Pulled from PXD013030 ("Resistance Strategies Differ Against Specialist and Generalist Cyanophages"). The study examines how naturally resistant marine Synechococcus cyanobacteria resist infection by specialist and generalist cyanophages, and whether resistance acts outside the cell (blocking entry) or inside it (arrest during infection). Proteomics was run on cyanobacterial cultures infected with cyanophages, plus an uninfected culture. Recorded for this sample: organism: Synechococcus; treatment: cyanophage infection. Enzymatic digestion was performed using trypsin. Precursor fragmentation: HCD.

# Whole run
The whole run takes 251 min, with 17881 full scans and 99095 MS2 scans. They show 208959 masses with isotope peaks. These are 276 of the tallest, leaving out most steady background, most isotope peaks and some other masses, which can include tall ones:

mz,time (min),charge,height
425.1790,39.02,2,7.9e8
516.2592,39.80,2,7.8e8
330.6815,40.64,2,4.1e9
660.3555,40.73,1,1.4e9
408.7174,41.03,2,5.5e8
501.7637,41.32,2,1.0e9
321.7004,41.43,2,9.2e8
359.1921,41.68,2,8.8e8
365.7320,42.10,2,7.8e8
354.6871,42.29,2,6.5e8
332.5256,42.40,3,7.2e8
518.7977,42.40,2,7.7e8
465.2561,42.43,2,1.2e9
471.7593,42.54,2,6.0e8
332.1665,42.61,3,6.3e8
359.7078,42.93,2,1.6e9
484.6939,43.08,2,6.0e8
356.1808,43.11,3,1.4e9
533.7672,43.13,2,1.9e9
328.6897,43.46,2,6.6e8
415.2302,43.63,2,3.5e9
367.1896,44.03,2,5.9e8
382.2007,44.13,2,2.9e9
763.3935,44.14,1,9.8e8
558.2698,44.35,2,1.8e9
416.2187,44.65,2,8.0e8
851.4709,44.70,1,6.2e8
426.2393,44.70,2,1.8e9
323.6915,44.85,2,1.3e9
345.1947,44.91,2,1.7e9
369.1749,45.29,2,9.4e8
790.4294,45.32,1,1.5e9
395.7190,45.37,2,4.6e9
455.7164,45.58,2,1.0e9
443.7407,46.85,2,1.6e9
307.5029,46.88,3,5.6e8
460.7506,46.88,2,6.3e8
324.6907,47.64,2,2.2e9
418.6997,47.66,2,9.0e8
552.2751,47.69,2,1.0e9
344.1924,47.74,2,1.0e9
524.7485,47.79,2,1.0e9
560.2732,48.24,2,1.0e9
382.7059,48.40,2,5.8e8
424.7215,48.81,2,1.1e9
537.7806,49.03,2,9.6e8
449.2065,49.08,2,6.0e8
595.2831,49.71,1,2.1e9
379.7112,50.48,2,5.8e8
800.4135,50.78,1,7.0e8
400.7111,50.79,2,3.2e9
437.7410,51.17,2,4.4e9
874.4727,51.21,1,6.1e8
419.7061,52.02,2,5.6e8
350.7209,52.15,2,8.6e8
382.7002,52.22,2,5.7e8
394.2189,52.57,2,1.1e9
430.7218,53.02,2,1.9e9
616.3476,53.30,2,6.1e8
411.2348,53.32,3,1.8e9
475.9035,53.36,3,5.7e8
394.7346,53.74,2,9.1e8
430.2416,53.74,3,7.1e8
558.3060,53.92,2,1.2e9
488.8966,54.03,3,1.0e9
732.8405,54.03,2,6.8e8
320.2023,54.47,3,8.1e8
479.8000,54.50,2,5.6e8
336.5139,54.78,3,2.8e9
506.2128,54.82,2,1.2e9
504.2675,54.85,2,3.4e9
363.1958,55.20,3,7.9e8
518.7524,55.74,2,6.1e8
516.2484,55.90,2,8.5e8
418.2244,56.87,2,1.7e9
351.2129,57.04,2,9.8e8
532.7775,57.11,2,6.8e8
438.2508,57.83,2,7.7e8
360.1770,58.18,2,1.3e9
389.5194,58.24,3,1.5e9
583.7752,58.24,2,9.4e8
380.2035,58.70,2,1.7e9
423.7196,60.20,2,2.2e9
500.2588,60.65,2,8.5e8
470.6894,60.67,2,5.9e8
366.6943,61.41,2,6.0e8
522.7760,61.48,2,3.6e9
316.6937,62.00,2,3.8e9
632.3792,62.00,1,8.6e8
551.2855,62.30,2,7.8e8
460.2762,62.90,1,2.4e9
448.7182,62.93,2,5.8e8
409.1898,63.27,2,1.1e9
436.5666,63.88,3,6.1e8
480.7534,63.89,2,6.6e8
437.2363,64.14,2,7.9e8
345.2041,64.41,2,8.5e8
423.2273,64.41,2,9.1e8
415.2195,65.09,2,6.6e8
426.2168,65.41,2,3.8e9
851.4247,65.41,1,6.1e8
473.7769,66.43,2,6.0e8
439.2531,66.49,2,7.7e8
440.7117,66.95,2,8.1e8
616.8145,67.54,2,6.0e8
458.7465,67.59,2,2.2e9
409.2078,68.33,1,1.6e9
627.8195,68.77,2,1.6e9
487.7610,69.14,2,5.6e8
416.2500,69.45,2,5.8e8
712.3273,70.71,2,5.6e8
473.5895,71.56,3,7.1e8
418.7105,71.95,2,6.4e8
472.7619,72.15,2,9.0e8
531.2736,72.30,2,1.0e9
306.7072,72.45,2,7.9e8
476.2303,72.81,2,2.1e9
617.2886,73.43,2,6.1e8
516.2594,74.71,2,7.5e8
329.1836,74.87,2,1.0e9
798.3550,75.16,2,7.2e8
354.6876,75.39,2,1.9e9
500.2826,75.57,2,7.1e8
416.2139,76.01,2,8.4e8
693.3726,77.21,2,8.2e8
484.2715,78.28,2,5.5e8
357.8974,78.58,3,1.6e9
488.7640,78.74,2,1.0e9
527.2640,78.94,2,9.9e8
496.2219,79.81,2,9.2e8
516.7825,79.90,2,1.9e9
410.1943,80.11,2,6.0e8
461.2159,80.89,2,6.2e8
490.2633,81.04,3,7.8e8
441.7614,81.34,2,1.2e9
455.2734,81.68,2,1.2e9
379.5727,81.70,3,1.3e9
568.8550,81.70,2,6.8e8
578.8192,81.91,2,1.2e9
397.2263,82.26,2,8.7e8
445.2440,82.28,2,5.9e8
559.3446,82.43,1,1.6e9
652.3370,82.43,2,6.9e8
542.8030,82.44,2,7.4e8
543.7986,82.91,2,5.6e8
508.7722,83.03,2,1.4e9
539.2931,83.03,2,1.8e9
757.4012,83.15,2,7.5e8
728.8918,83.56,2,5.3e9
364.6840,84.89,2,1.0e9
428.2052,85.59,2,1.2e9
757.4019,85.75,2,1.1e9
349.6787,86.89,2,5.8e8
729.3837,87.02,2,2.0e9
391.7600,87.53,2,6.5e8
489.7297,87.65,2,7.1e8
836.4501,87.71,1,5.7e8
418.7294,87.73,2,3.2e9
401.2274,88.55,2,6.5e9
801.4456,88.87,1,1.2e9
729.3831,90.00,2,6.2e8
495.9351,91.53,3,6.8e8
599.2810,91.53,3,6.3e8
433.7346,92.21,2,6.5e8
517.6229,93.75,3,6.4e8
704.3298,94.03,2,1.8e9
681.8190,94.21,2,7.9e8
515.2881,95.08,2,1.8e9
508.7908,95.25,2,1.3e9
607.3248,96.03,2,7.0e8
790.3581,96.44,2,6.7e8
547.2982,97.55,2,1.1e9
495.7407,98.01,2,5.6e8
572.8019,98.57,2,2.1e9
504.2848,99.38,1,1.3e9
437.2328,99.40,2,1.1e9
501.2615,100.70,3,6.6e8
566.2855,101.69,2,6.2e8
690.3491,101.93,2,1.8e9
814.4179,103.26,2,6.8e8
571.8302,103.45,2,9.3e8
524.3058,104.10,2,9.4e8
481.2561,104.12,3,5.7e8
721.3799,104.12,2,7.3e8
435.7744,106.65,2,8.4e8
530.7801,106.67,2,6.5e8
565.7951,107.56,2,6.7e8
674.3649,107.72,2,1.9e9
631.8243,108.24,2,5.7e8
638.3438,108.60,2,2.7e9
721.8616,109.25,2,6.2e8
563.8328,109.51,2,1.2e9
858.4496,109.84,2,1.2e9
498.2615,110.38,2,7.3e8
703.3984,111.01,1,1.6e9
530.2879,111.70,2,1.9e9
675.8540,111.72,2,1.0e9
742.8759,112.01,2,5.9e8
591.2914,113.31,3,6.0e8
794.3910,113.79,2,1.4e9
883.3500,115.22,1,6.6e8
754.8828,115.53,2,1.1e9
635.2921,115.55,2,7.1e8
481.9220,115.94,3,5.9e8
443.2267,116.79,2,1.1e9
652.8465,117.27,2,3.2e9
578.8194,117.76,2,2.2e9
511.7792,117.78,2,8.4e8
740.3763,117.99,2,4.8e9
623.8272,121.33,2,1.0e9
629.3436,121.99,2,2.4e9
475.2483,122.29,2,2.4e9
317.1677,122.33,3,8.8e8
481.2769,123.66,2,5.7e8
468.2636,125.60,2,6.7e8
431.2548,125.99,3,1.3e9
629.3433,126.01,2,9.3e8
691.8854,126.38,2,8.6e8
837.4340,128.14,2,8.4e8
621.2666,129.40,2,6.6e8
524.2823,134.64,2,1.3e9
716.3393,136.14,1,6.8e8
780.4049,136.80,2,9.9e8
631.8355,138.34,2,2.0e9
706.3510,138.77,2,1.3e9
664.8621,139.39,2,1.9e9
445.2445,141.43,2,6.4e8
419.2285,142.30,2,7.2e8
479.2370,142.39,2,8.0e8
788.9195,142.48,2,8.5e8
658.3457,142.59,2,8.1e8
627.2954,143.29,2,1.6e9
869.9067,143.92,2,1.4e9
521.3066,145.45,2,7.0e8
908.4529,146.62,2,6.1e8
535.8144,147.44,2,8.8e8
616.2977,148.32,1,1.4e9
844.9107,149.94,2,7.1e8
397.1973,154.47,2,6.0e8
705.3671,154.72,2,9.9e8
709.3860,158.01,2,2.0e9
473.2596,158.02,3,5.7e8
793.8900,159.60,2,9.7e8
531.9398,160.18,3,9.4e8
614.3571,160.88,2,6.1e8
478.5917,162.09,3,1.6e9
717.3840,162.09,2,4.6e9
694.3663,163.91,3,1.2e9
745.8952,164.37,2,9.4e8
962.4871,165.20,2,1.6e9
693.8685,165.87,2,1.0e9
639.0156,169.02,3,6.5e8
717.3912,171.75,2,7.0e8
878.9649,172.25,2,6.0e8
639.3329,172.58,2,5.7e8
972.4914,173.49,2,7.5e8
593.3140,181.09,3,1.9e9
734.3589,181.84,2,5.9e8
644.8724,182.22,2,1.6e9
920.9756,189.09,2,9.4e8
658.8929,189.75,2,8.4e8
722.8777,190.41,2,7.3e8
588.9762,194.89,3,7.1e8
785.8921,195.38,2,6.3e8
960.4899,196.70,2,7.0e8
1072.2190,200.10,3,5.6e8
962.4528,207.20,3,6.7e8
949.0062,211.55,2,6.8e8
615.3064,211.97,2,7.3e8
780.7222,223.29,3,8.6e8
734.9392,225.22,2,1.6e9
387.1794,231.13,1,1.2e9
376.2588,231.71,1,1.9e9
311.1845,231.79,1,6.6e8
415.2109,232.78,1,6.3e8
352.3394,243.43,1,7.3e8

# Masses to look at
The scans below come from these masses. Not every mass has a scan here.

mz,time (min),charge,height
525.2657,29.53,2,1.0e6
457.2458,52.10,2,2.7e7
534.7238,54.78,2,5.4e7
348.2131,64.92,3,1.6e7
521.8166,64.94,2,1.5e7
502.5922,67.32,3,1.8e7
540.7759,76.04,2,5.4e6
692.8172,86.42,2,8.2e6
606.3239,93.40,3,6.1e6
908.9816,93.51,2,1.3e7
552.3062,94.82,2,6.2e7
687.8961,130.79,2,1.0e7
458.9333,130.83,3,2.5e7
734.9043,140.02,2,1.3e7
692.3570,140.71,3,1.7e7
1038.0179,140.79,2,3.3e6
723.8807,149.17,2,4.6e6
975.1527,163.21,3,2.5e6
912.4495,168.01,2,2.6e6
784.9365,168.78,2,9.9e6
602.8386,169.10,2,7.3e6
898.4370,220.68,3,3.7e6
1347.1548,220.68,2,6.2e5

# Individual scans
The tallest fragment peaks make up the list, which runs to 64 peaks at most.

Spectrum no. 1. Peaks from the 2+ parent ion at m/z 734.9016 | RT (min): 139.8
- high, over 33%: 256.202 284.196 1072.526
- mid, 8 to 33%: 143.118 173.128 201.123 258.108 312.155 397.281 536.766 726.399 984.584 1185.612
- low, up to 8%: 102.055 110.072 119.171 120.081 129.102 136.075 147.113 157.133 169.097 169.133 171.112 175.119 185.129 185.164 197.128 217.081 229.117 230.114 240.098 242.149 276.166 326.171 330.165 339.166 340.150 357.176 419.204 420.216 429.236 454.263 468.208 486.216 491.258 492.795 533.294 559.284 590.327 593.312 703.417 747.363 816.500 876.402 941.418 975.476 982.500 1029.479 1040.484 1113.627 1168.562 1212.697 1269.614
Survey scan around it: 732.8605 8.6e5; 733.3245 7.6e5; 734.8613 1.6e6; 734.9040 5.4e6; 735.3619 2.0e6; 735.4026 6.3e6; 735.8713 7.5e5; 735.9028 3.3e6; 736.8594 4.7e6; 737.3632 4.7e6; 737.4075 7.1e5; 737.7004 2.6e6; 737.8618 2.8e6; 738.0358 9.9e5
Peaks accounted for: 175.119 = y(1), 276.166 = y(2), 559.284 = y(5), 747.363 = y(7), 876.402 = y(8), 975.476 = y(9), 1072.526 = y(10), 536.766 = y(10)^2, 1185.612 = y(11), 593.312 = y(11)^2, 171.112 = b(1), 284.196 = b(2), 397.281 = b(3), 143.118 = a(1), 256.202 = a(2), 169.133 = internal PV-CO, 197.128 = internal PV, 201.123 = internal VE-CO, 217.081 = internal ES, 229.117 = internal VE, 326.171 = internal PVE, 102.055 = immonium E
Peptide call: [+57.0215]-LLIPVESTPGETR [medium]

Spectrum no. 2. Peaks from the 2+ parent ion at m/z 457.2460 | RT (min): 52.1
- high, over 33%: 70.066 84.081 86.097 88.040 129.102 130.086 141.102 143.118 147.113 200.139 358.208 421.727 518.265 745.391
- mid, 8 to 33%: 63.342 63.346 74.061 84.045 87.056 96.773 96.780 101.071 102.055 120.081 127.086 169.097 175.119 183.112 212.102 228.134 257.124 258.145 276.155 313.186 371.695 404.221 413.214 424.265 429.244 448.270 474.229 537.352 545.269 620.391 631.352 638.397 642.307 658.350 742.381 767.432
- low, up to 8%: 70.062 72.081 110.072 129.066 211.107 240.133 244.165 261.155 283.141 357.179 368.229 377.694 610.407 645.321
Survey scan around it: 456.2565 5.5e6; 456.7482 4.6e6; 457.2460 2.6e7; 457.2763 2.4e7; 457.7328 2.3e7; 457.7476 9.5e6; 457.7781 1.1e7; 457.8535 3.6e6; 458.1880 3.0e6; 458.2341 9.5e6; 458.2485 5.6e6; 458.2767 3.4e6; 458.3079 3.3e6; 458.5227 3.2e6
Peaks accounted for: 175.119 = y(1), 404.221 = y(3), 518.265 = y(4), 631.352 = y(5), 745.391 = y(6), 421.727 = y(7)^2, 169.097 = b(2), 283.141 = b(3), 413.214 = y(7)-NH3^2, 141.102 = a(2), 70.066 = immonium P, 74.061 = immonium T, 84.045 = immonium Q-NH3, 86.097 = immonium L/I, 87.056 = immonium N, 101.071 = immonium Q
Peptide call: APNINTQR [high]

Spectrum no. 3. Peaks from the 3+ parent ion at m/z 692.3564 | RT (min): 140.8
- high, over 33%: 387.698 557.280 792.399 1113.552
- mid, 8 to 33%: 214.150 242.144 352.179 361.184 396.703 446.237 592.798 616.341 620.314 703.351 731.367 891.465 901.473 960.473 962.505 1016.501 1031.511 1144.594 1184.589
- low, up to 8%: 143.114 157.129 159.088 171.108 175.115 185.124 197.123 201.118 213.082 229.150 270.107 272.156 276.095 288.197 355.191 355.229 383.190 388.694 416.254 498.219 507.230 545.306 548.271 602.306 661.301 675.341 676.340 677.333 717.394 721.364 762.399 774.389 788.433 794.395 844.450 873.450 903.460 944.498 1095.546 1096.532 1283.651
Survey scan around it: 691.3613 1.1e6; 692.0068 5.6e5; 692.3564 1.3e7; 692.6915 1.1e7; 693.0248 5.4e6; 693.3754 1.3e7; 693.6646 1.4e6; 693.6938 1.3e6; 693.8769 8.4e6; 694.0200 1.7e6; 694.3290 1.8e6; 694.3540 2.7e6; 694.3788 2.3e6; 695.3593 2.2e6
Peaks accounted for: 545.306 = y(4), 616.341 = y(5), 731.367 = y(6), 844.450 = y(7), 901.473 = y(8), 1016.501 = y(9), 1113.552 = y(10), 557.280 = y(10)^2, 1184.589 = y(11), 592.798 = y(11)^2, 1283.651 = y(12), 507.230 = b(6), 620.314 = b(7), 721.364 = b(8), 361.184 = b(8)^2, 792.399 = b(9), 396.703 = b(9)^2, 891.465 = b(10), 446.237 = b(10)^2, 962.505 = b(11), 1095.546 = y(10)-H2O, 1096.532 = y(10)-NH3, 548.271 = y(10)-H2O^2, 602.306 = b(7)-H2O, 703.351 = b(8)-H2O, 352.179 = b(8)-H2O^2, 774.389 = b(9)-H2O, 387.698 = b(9)-H2O^2, 873.450 = b(10)-H2O, 944.498 = b(11)-H2O, 270.107 = internal PDG, 383.190 = internal VAPD, 498.219 = internal PDGID
Peptide call: GHGSPAITAVAPDGIDAEQLR [high]

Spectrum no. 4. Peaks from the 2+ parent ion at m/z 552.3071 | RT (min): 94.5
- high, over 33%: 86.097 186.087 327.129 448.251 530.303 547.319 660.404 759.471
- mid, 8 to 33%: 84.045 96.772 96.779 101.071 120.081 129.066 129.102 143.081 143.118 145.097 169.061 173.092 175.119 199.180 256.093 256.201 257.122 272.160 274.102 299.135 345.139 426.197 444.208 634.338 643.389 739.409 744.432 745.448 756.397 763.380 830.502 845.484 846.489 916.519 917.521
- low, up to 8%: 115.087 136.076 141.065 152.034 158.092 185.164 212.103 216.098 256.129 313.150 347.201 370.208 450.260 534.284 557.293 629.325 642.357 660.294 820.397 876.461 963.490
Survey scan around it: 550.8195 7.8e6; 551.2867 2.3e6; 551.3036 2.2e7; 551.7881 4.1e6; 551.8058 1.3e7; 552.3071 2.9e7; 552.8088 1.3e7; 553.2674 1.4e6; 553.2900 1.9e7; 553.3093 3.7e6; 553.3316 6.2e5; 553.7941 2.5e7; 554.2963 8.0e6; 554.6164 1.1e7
Peaks accounted for: 175.119 = y(1), 347.201 = y(3), 448.251 = y(4), 547.319 = y(5), 660.404 = y(6), 759.471 = y(7), 830.502 = y(8), 274.102 = b(3), 345.139 = b(4), 444.208 = b(5), 557.293 = b(6), 158.092 = y(1)-NH3, 256.093 = b(3)-H2O, 327.129 = b(4)-H2O, 426.197 = b(5)-H2O, 145.097 = internal TA-CO, 173.092 = internal TA, 272.160 = internal TAV, 86.097 = immonium L/I
Peptide call: GDTAVLVTATR [high]

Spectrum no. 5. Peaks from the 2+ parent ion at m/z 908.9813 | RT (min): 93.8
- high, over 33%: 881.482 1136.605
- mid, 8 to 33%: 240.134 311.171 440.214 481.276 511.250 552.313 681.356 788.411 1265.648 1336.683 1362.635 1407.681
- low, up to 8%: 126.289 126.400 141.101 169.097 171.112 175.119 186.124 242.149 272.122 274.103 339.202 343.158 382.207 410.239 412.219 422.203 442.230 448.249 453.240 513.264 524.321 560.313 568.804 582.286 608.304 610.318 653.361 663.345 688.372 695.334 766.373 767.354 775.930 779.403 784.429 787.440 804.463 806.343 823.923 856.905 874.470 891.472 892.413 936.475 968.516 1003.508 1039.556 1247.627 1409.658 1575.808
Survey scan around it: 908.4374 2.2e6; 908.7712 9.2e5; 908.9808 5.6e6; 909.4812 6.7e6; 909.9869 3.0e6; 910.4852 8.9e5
Peaks accounted for: 175.119 = y(1), 448.249 = y(4), 784.429 = y(8), 881.482 = y(9), 968.516 = y(10), 1039.556 = y(11), 1136.605 = y(12), 568.804 = y(12)^2, 1265.648 = y(13), 1336.683 = y(14), 1575.808 = y(17), 788.411 = y(17)^2, 823.923 = y(18)^2, 171.112 = b(2), 242.149 = b(3), 339.202 = b(4), 410.239 = b(5), 481.276 = b(6), 552.313 = b(7), 681.356 = b(8), 936.475 = b(11), 1247.627 = y(13)-H2O, 779.403 = y(17)-H2O^2, 663.345 = b(8)-H2O, 524.321 = a(7), 653.361 = a(8), 141.101 = internal AP-CO, 169.097 = internal AP, 240.134 = internal APA, 272.122 = internal AAE, 311.171 = internal APAA, 343.158 = internal AAAE, 412.219 = internal PAATA, 440.214 = internal PAAAE, 513.264 = internal PAATAT
Peptide call: AVAPAAAEPASPPPAATATR [high]

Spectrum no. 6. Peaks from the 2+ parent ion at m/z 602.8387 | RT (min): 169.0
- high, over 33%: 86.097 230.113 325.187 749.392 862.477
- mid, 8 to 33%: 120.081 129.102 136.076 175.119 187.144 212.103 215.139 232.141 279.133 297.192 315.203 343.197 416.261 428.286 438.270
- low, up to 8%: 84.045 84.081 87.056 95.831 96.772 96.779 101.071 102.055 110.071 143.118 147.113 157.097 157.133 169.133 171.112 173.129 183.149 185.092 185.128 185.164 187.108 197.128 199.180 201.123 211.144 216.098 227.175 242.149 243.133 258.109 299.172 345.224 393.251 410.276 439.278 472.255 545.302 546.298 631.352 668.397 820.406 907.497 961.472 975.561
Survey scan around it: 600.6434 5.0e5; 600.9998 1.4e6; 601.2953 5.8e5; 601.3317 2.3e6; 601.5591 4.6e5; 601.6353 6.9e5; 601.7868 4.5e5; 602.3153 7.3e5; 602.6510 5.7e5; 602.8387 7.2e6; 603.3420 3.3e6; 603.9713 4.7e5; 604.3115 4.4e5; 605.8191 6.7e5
Peaks accounted for: 175.119 = y(1), 232.141 = y(2), 345.224 = y(3), 416.261 = y(4), 545.302 = y(5), 749.392 = y(7), 862.477 = y(8), 975.561 = y(9), 230.113 = b(3), 343.197 = b(4), 212.103 = b(3)-H2O, 325.187 = b(4)-H2O, 438.270 = b(5)-H2O, 101.071 = a(2), 315.203 = a(4), 143.118 = internal LG-CO, 157.133 = internal AL-CO, 171.112 = internal LG, 185.128 = internal AL, 187.144 = internal TI-CO, 197.128 = internal TI-H2O, 199.180 = internal IL-CO, 215.139 = internal TI, 227.175 = internal IL, 242.149 = internal ALG, 258.109 = internal GEA, 84.045 = immonium E-H2O, 86.097 = immonium L/I, 102.055 = immonium E, 120.081 = immonium F
Peptide call: GATILFGEALGR [high]

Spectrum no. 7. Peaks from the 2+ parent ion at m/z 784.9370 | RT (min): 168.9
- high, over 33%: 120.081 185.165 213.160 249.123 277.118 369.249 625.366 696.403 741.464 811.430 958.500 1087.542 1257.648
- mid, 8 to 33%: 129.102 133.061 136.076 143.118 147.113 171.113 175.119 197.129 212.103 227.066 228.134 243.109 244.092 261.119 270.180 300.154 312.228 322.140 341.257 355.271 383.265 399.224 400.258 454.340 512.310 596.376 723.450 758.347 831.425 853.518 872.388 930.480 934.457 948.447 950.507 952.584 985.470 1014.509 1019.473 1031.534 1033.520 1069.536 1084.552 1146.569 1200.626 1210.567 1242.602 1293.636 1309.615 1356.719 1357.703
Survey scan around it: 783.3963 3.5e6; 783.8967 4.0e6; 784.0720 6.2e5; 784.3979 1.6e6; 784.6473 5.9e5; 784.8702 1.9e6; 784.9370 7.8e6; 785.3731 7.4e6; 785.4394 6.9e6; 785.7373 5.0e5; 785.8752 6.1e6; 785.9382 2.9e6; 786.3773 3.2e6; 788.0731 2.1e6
Peaks accounted for: 147.113 = y(1), 400.258 = y(4), 625.366 = y(6), 696.403 = y(7), 811.430 = y(8), 958.500 = y(9), 1087.542 = y(10), 1200.626 = y(11), 1257.648 = y(12), 1356.719 = y(13), 213.160 = b(2), 312.228 = b(3), 369.249 = b(4), 129.102 = y(1)-H2O, 1069.536 = y(10)-H2O, 185.165 = a(2), 341.257 = a(4), 143.118 = internal GI-CO, 171.113 = internal GI, 197.129 = internal PV, 249.123 = internal EF-CO, 270.180 = internal LVG, 277.118 = internal EF, 300.154 = internal GIE, 383.265 = internal LVGI, 399.224 = internal VGIE, 120.081 = immonium F
Peptide call: VLVGIEFDAPQGPVK [high]

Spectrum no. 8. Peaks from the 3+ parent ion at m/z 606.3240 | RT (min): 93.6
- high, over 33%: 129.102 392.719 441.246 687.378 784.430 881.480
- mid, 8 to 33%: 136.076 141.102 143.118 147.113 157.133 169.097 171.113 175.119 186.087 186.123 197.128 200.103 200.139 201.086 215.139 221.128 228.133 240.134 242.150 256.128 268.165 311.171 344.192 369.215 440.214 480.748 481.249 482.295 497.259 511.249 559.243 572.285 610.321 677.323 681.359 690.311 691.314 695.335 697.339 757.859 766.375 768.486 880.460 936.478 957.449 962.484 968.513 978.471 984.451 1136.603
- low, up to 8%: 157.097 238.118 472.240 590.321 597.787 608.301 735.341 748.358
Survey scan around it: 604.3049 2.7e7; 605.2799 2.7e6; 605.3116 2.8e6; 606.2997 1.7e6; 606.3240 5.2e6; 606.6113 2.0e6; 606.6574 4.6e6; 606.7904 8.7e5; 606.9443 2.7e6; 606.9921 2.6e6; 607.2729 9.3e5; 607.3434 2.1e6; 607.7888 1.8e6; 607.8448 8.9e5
Same neutral mass as scan 5, at another charge and at about the same time. Shared peaks include scan 5's b(3), b(8), b(11), y(1), y(8), y(9), y(10) and y(12).
Peaks accounted for: 175.119 = y(1), 590.321 = y(6), 687.378 = y(7), 344.192 = y(7)^2, 784.430 = y(8), 392.719 = y(8)^2, 881.480 = y(9), 441.246 = y(9)^2, 968.513 = y(10), 1136.603 = y(12), 171.113 = b(2), 242.150 = b(3), 681.359 = b(8), 936.478 = b(11), 143.118 = a(2), 141.102 = internal AP-CO, 169.097 = internal AP, 201.086 = internal AE, 238.118 = internal PAS-H2O, 240.134 = internal APA, 256.128 = internal PAS, 268.165 = internal VAP, 311.171 = internal APAA, 440.214 = internal PAAAE
Peptide call: AVAPAAAEPASPPPAATATR [fairly high]

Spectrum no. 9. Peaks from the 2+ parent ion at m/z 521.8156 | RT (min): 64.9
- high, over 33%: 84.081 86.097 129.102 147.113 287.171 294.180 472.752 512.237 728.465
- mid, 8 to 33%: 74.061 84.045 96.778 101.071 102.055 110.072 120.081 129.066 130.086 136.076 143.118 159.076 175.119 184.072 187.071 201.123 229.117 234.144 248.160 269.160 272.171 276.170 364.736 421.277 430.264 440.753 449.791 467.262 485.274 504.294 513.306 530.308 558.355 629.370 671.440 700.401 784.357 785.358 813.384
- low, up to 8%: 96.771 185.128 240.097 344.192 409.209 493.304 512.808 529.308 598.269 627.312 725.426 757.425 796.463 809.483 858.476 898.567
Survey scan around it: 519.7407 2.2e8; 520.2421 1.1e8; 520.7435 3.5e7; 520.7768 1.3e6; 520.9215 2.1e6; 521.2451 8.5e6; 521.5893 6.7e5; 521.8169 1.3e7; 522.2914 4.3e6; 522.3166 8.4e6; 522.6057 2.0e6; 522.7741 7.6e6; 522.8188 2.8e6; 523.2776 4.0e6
Peaks accounted for: 147.113 = y(1), 234.144 = y(2), 430.264 = y(4), 558.355 = y(5), 671.440 = y(6), 728.465 = y(7), 364.736 = y(7)^2, 421.277 = y(8)^2, 898.567 = y(9), 449.791 = y(9)^2, 493.304 = y(10)^2, 485.274 = b(6), 809.483 = b(9), 129.102 = y(1)-H2O, 130.086 = y(1)-NH3, 184.072 = b(3)-H2O, 467.262 = b(6)-H2O, 512.808 = precursor-H2O^2, 513.306 = precursor-NH3^2, 84.081 = immonium K-NH3, 86.097 = immonium L/I
Peptide call: GSGIGIKPVSK [high]

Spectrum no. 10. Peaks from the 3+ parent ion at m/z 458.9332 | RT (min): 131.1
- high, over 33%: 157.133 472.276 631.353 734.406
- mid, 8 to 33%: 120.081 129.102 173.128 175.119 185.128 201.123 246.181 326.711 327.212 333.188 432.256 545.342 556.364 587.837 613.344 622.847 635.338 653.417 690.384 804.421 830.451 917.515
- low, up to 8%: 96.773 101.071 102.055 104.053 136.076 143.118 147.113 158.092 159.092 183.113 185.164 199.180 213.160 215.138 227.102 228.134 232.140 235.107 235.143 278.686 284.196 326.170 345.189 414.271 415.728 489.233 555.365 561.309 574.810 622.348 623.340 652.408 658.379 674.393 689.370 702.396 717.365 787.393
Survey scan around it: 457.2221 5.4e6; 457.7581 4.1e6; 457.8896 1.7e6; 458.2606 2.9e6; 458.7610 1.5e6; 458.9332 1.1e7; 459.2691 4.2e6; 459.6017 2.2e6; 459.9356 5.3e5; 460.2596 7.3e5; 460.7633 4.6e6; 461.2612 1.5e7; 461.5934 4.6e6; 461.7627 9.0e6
Peaks accounted for: 175.119 = y(1), 232.140 = y(2), 333.188 = y(3), 432.256 = y(4), 545.342 = y(5), 917.515 = y(8), 587.837 = y(10)^2, 631.353 = y(11)^2, 201.123 = b(2), 702.396 = b(6), 830.451 = b(7), 415.728 = b(7)^2, 472.276 = b(8)^2, 158.092 = y(1)-NH3, 622.348 = y(11)-H2O^2, 183.113 = b(2)-H2O, 173.128 = a(2), 674.393 = a(6), 185.164 = internal LV-CO, 213.160 = internal LV, 345.189 = internal STR, 101.071 = immonium Q, 120.081 = immonium F
Peptide call: ISTRPFQLVTGR [high]

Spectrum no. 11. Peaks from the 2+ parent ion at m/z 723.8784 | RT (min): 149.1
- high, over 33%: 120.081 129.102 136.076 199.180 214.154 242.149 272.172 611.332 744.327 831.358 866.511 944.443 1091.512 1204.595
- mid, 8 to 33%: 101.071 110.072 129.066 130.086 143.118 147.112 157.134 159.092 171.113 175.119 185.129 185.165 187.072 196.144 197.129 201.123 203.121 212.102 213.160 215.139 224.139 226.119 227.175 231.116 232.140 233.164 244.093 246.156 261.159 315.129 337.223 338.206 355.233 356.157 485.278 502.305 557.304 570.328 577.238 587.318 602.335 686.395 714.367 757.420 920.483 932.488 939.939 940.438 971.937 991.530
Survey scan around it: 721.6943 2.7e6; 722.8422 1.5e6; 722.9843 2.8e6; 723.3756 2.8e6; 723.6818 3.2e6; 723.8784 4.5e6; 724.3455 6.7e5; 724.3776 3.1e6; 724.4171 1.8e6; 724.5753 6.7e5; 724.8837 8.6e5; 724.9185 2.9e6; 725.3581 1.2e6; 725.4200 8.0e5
Peaks accounted for: 175.119 = y(1), 272.172 = y(2), 587.318 = y(5), 757.420 = y(7), 920.483 = y(8), 213.160 = b(2), 185.165 = a(2), 136.076 = immonium Y
Peptide call: LVNEAYAVLSDPR [fairly high]
Likely interfering peptide: QILFISPNEGDGR/2 at m/z 723.37, with 232.140 = y(2), 242.149 = b(2), 355.233 = b(3), 502.305 = b(4), 744.327 = y(7), 831.358 = y(8), 944.443 = y(9), 1091.512 = y(10), 1204.595 = y(11)

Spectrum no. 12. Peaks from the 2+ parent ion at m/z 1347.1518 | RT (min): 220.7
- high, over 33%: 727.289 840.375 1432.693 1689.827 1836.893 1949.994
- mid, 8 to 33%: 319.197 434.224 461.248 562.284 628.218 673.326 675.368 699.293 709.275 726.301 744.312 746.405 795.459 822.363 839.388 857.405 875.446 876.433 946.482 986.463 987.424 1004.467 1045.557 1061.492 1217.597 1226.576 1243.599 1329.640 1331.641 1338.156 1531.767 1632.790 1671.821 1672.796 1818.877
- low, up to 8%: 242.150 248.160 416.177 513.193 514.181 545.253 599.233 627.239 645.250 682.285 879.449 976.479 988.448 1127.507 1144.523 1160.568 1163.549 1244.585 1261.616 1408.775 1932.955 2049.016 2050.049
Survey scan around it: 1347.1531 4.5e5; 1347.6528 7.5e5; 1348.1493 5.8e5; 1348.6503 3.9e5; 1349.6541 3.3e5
Peaks accounted for: 248.160 = y(2), 319.197 = y(3), 434.224 = y(4), 562.284 = y(5), 675.368 = y(6), 746.405 = y(7), 875.446 = y(8), 946.482 = y(9), 1045.557 = y(10), 1160.568 = y(11), 1217.597 = y(12), 1331.641 = y(13), 1432.693 = y(14), 1531.767 = y(15), 1632.790 = y(16), 1689.827 = y(17), 1836.893 = y(18), 1949.994 = y(19), 416.177 = b(4), 645.250 = b(6), 744.312 = b(7), 857.405 = b(8), 1004.467 = b(9), 1061.492 = b(10), 1261.616 = b(12), 545.253 = y(5)-NH3, 1671.821 = y(17)-H2O, 1672.796 = y(17)-NH3, 1932.955 = y(19)-NH3, 513.193 = b(5)-H2O, 514.181 = b(5)-NH3, 627.239 = b(6)-H2O, 628.218 = b(6)-NH3, 726.301 = b(7)-H2O, 727.289 = b(7)-NH3, 839.388 = b(8)-H2O, 840.375 = b(8)-NH3, 986.463 = b(9)-H2O, 1144.523 = b(11)-H2O, 1243.599 = b(12)-H2O, 1244.585 = b(12)-NH3, 1338.156 = precursor-H2O^2, 242.150 = internal IQ
Peptide call: QTGEDNVLFGTVTNGDVAEAIQDATK [high]

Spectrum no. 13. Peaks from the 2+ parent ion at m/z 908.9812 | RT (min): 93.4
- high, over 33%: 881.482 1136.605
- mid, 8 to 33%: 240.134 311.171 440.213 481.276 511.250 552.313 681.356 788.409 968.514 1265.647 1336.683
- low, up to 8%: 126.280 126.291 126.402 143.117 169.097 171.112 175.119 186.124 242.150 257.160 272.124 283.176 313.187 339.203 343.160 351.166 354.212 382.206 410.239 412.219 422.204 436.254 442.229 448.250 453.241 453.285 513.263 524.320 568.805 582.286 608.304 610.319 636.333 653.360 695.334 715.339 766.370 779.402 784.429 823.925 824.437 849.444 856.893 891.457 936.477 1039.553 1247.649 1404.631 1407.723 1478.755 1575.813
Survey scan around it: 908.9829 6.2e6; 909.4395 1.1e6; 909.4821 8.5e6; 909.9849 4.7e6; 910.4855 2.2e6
Same precursor as scan 5 and at about the same time. Recurring here: that scan's y(11), y(12), y(12)^2, y(13), y(14), y(17), y(17)^2 and y(18)^2.
Peaks accounted for: 175.119 = y(1), 448.250 = y(4), 784.429 = y(8), 881.482 = y(9), 968.514 = y(10), 1039.553 = y(11), 1136.605 = y(12), 568.805 = y(12)^2, 1265.647 = y(13), 1336.683 = y(14), 1407.723 = y(15), 1478.755 = y(16), 1575.813 = y(17), 788.409 = y(17)^2, 823.925 = y(18)^2, 171.112 = b(2), 242.150 = b(3), 339.203 = b(4), 410.239 = b(5), 481.276 = b(6), 552.313 = b(7), 681.356 = b(8), 849.444 = b(10), 936.477 = b(11), 779.402 = y(17)-H2O^2, 143.117 = a(2), 453.285 = a(6), 524.320 = a(7), 653.360 = a(8), 169.097 = internal AP, 240.134 = internal APA, 272.124 = internal AAE, 311.171 = internal APAA, 343.160 = internal AAAE, 412.219 = internal PAATA, 440.213 = internal PAAAE, 513.263 = internal PAATAT
Peptide call: AVAPAAAEPASPPPAATATR [high]

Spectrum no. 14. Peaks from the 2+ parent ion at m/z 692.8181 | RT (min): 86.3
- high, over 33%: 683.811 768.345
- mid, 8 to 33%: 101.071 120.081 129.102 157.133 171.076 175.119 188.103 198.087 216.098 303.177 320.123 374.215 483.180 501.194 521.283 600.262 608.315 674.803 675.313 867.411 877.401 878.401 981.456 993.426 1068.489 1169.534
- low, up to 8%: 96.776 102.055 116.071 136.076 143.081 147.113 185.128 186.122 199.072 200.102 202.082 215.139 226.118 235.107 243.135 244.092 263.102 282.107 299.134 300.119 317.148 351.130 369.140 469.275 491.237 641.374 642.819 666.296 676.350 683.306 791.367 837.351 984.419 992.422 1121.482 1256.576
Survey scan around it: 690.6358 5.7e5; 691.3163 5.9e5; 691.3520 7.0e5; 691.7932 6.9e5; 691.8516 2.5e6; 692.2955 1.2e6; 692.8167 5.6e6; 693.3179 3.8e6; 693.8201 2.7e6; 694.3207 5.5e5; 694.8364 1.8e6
Peaks accounted for: 175.119 = y(1), 303.177 = y(2), 374.215 = y(3), 521.283 = y(4), 608.315 = y(5), 768.345 = y(6), 867.411 = y(7), 981.456 = y(8), 491.237 = y(8)^2, 1068.489 = y(9), 1169.534 = y(10), 1256.576 = y(11), 216.098 = b(2), 317.148 = b(3), 198.087 = b(2)-H2O, 199.072 = b(2)-NH3, 299.134 = b(3)-H2O, 300.119 = b(3)-NH3, 501.194 = b(5)-NH3, 600.262 = b(6)-NH3, 101.071 = a(1), 188.103 = a(2), 683.811 = precursor-H2O^2, 200.102 = internal AQ, 202.082 = internal SN, 235.107 = internal SF, 120.081 = immonium F
Peptide call: QSTSNVC[+57.0215]SFAQR [high]

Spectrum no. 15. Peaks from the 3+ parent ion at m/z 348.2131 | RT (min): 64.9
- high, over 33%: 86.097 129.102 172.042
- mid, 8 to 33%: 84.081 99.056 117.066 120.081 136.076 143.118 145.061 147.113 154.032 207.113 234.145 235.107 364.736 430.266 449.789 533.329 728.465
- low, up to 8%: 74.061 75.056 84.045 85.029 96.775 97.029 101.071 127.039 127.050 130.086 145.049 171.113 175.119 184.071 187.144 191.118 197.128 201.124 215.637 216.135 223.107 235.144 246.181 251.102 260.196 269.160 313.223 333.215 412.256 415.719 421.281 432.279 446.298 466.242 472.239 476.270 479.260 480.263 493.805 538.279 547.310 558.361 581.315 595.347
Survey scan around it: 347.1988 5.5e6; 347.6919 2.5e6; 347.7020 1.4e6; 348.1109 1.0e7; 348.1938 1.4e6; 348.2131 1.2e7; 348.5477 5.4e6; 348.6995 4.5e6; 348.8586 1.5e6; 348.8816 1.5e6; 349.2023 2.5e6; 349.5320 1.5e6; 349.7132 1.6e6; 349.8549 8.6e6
Same neutral mass as scan 9, at another charge and at about the same time. Shared peaks include that scan's y(1), y(2), y(4), y(5), y(7), y(7)^2, y(8)^2 and y(9)^2.
Peaks accounted for: 147.113 = y(1), 74.061 = y(1)^2, 234.145 = y(2), 333.215 = y(3), 430.266 = y(4), 215.637 = y(4)^2, 558.361 = y(5), 728.465 = y(7), 364.736 = y(7)^2, 421.281 = y(8)^2, 449.789 = y(9)^2, 145.061 = b(2), 129.102 = y(1)-H2O, 130.086 = y(1)-NH3, 216.135 = y(2)-H2O, 412.256 = y(4)-H2O, 127.050 = b(2)-H2O, 184.071 = b(3)-H2O, 117.066 = a(2), 84.081 = immonium K-NH3, 86.097 = immonium L/I
Peptide call: GSGIGIKPVSK [high]

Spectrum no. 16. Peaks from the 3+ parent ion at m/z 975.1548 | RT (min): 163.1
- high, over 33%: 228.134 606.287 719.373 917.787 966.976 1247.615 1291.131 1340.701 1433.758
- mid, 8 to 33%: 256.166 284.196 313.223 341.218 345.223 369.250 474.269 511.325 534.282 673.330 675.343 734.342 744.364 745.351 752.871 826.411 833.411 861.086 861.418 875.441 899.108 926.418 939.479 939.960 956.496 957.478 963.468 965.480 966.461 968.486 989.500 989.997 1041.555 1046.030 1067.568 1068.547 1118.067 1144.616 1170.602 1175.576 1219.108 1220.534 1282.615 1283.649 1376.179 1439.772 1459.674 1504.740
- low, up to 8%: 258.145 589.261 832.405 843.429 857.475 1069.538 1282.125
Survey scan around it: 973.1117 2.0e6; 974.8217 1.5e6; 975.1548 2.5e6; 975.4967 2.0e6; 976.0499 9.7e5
Peaks accounted for: 345.223 = y(3), 1067.568 = y(11), 534.282 = y(11)^2, 875.441 = y(17)^2, 939.960 = y(18)^2, 989.500 = y(19)^2, 1046.030 = y(20)^2, 1118.067 = y(22)^2, 1175.576 = y(23)^2, 1219.108 = y(24)^2, 1247.615 = y(25)^2, 1291.131 = y(26)^2, 1376.179 = y(28)^2, 917.787 = y(28)^3, 228.134 = b(3), 341.218 = b(4), 744.364 = b(9), 1504.740 = y(15)-H2O, 752.871 = y(15)-H2O^2, 1282.125 = y(26)-H2O^2, 1282.615 = y(26)-NH3^2, 833.411 = b(17)-NH3^2, 861.418 = b(18)-H2O^2, 313.223 = a(4), 968.486 = precursor-H2O^3, 258.145 = internal GLS, 989.997 = y(19)^2 isotope
Peptide call: AVGLSGSDGSLVEARPWGDGSHGLVGDVAR picked at isotope +2 [fairly high]

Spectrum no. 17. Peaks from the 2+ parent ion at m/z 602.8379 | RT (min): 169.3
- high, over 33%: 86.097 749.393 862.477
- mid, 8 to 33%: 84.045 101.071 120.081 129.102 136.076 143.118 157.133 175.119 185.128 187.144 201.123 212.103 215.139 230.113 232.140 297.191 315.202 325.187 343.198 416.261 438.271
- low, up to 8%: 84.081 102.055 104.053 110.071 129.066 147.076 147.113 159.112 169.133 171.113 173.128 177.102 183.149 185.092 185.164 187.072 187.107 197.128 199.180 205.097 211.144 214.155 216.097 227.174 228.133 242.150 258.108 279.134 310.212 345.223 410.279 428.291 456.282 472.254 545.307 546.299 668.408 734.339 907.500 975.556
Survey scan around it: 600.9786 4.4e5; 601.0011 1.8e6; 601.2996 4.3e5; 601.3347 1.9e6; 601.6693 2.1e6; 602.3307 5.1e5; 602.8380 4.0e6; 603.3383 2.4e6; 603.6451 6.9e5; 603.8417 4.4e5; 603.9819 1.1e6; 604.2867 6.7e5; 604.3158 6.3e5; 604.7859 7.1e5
The same precursor as scan 6 and at about the same time. Recurring here: scan 6's y(1), y(2), y(3), y(4), y(5), y(7), y(8) and y(9).
Peaks accounted for: 175.119 = y(1), 232.140 = y(2), 345.223 = y(3), 416.261 = y(4), 545.307 = y(5), 749.393 = y(7), 862.477 = y(8), 975.556 = y(9), 129.066 = b(2), 230.113 = b(3), 343.198 = b(4), 456.282 = b(5), 212.103 = b(3)-H2O, 325.187 = b(4)-H2O, 438.271 = b(5)-H2O, 101.071 = a(2), 315.202 = a(4), 143.118 = internal LG-CO, 157.133 = internal AL-CO, 171.113 = internal LG, 177.102 = internal FG-CO, 185.128 = internal AL, 187.072 = internal GE, 187.144 = internal TI-CO, 197.128 = internal TI-H2O, 199.180 = internal IL-CO, 205.097 = internal FG, 215.139 = internal TI, 227.174 = internal IL, 242.150 = internal ALG, 258.108 = internal GEA, 84.045 = immonium E-H2O, 86.097 = immonium L/I, 102.055 = immonium E, 120.081 = immonium F
Peptide call: GATILFGEALGR [high]

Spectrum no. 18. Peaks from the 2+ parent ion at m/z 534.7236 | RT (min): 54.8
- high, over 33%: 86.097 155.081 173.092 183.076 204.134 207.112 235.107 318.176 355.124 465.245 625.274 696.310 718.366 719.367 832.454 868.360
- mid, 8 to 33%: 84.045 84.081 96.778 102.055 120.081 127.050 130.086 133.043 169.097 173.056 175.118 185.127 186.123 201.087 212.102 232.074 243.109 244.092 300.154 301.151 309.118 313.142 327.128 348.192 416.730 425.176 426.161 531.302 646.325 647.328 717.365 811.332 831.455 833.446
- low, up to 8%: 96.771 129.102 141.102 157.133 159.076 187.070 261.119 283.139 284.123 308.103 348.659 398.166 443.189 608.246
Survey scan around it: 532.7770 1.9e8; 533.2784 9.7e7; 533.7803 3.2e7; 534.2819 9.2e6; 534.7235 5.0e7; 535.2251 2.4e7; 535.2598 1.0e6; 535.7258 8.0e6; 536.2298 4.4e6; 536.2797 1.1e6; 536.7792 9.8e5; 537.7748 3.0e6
Peaks accounted for: -
Peptide call: none found

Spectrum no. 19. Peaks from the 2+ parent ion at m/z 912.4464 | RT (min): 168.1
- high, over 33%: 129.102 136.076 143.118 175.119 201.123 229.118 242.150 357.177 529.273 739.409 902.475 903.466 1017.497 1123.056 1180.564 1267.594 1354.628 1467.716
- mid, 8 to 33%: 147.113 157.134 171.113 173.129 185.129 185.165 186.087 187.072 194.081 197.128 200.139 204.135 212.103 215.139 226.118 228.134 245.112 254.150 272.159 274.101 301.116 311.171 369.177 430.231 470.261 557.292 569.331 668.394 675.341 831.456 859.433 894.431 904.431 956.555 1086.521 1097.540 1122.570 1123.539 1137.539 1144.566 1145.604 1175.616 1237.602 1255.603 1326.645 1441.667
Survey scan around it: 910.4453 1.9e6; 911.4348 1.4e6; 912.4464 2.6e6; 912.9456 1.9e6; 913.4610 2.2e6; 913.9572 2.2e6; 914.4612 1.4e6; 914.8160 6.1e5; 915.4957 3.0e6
Peaks accounted for: 175.119 = y(1), 529.273 = y(4), 739.409 = y(6), 902.475 = y(7), 1017.497 = y(8), 1180.564 = y(9), 1267.594 = y(10), 1354.628 = y(11), 1467.716 = y(12), 229.118 = b(2), 357.177 = b(3), 470.261 = b(4), 557.292 = b(5), 201.123 = a(2), 226.118 = internal PQ, 242.150 = internal LQ, 136.076 = immonium Y
Peptide call: DLQLSSYDYPLPQER [high]

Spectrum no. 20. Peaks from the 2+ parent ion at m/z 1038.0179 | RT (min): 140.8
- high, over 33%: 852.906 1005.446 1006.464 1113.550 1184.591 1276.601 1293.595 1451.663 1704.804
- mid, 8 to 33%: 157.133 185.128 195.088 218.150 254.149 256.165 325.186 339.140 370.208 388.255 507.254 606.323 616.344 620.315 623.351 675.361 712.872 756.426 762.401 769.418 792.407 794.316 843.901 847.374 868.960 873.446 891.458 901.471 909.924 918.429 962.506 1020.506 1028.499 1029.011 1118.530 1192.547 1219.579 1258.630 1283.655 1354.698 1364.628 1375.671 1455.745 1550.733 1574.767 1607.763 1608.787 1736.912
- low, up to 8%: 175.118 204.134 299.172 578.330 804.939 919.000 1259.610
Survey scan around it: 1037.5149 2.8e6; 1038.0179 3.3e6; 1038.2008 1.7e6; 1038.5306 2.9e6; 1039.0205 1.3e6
The same neutral mass as scan 3, in a different charge state and at about the same time. Recurring here: scan 3's b(9), b(10), b(11), y(5), y(8), y(10), y(11) and y(12).
Peaks accounted for: 175.118 = y(1), 616.344 = y(5), 901.471 = y(8), 1113.550 = y(10), 1184.591 = y(11), 1283.655 = y(12), 1354.698 = y(13), 1455.745 = y(14), 1736.912 = y(17), 868.960 = y(17)^2, 195.088 = b(2), 339.140 = b(4), 620.315 = b(7), 792.407 = b(9), 891.458 = b(10), 962.506 = b(11), 873.446 = b(10)-H2O, 1029.011 = precursor-H2O^2
Peptide call: GHGSPAITAVAPDGIDAEQLR [fairly high]

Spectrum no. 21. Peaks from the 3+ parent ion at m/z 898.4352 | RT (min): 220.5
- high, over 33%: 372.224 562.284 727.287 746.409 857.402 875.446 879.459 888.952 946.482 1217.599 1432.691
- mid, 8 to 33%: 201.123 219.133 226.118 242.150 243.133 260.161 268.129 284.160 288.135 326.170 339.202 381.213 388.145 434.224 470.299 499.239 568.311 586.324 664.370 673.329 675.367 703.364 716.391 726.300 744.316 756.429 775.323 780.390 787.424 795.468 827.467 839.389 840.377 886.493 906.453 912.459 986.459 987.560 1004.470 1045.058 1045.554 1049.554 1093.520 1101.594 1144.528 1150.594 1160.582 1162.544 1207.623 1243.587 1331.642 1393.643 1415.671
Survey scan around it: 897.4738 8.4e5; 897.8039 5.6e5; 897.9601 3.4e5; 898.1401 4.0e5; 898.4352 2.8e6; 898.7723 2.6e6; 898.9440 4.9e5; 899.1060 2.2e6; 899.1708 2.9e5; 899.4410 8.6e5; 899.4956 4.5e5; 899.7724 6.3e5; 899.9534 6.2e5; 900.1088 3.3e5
The same neutral mass as scan 12, in a different charge state and at about the same time. Shared peaks include scan 12's y(7), y(8), y(9), y(10), y(11), y(12), y(13) and y(14).
Peaks accounted for: 434.224 = y(4), 562.284 = y(5), 675.367 = y(6), 746.409 = y(7), 875.446 = y(8), 946.482 = y(9), 1045.554 = y(10), 1160.582 = y(11), 1217.599 = y(12), 1331.642 = y(13), 1432.691 = y(14), 744.316 = b(7), 857.402 = b(8), 1004.470 = b(9), 1162.544 = b(11), 1415.671 = y(14)-NH3, 726.300 = b(7)-H2O, 727.287 = b(7)-NH3, 839.389 = b(8)-H2O, 840.377 = b(8)-NH3, 986.459 = b(9)-H2O, 1144.528 = b(11)-H2O, 1243.587 = b(12)-H2O, 201.123 = internal TV, 242.150 = internal IQ, 388.145 = internal TNGD
Peptide call: QTGEDNVLFGTVTNGDVAEAIQDATK [high]

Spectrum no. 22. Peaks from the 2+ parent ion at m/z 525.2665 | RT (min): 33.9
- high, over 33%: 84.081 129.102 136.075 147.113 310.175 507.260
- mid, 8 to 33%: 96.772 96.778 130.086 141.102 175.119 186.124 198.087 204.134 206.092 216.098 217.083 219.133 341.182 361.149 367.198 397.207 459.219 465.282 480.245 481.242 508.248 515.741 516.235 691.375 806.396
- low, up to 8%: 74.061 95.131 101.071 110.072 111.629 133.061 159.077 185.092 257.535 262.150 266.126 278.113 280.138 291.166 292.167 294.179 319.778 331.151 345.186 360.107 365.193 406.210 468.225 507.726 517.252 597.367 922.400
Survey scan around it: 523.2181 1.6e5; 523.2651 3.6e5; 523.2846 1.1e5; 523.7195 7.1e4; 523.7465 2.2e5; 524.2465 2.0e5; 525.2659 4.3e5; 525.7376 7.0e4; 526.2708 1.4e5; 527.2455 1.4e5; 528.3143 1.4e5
Peaks accounted for: -
Peptide call: unassigned

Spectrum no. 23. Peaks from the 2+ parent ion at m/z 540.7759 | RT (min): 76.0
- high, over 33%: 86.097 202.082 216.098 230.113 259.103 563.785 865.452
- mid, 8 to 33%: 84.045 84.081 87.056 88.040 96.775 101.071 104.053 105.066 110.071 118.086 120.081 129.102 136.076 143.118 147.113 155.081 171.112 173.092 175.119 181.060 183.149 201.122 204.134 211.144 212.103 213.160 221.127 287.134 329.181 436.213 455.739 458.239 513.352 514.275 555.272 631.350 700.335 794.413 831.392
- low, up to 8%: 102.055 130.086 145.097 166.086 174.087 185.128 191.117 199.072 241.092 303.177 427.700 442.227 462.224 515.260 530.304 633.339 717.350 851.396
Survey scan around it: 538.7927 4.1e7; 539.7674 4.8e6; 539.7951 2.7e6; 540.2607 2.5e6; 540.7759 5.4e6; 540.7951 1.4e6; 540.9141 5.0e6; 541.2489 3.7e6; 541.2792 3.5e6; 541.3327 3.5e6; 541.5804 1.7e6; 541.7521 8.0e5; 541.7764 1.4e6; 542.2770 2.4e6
Peaks accounted for: 175.119 = y(1), 303.177 = y(3), 530.304 = y(5), 631.350 = y(6), 794.413 = y(7), 865.452 = y(8), 216.098 = b(2), 287.134 = b(3), 199.072 = b(2)-NH3, 831.392 = b(8)-H2O, 329.181 = internal TNI, 84.045 = immonium Q-NH3, 86.097 = immonium L/I, 87.056 = immonium N, 101.071 = immonium Q, 136.076 = immonium Y
Peptide call: SQAYTNIAGR [high]

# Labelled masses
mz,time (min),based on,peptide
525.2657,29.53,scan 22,no label
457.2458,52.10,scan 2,APNINTQR
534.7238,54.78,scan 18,no label
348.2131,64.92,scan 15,GSGIGIKPVSK
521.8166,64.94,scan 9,GSGIGIKPVSK
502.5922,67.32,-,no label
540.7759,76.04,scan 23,SQAYTNIAGR
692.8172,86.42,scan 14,QSTSNVC[+57.0215]SFAQR
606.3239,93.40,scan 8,AVAPAAAEPASPPPAATATR
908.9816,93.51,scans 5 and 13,AVAPAAAEPASPPPAATATR
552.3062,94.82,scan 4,GDTAVLVTATR
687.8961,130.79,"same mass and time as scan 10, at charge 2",ISTRPFQLVTGR
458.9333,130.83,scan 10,ISTRPFQLVTGR
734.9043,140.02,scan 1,[+57.0215]-LLIPVESTPGETR (uncertain)
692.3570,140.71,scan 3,GHGSPAITAVAPDGIDAEQLR
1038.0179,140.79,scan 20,GHGSPAITAVAPDGIDAEQLR
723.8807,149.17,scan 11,LVNEAYAVLSDPR
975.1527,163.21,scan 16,AVGLSGSDGSLVEARPWGDGSHGLVGDVAR picked at isotope +2
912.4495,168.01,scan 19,DLQLSSYDYPLPQER
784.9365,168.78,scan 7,VLVGIEFDAPQGPVK
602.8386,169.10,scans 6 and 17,GATILFGEALGR
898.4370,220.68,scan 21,QTGEDNVLFGTVTNGDVAEAIQDATK
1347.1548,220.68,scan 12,QTGEDNVLFGTVTNGDVAEAIQDATK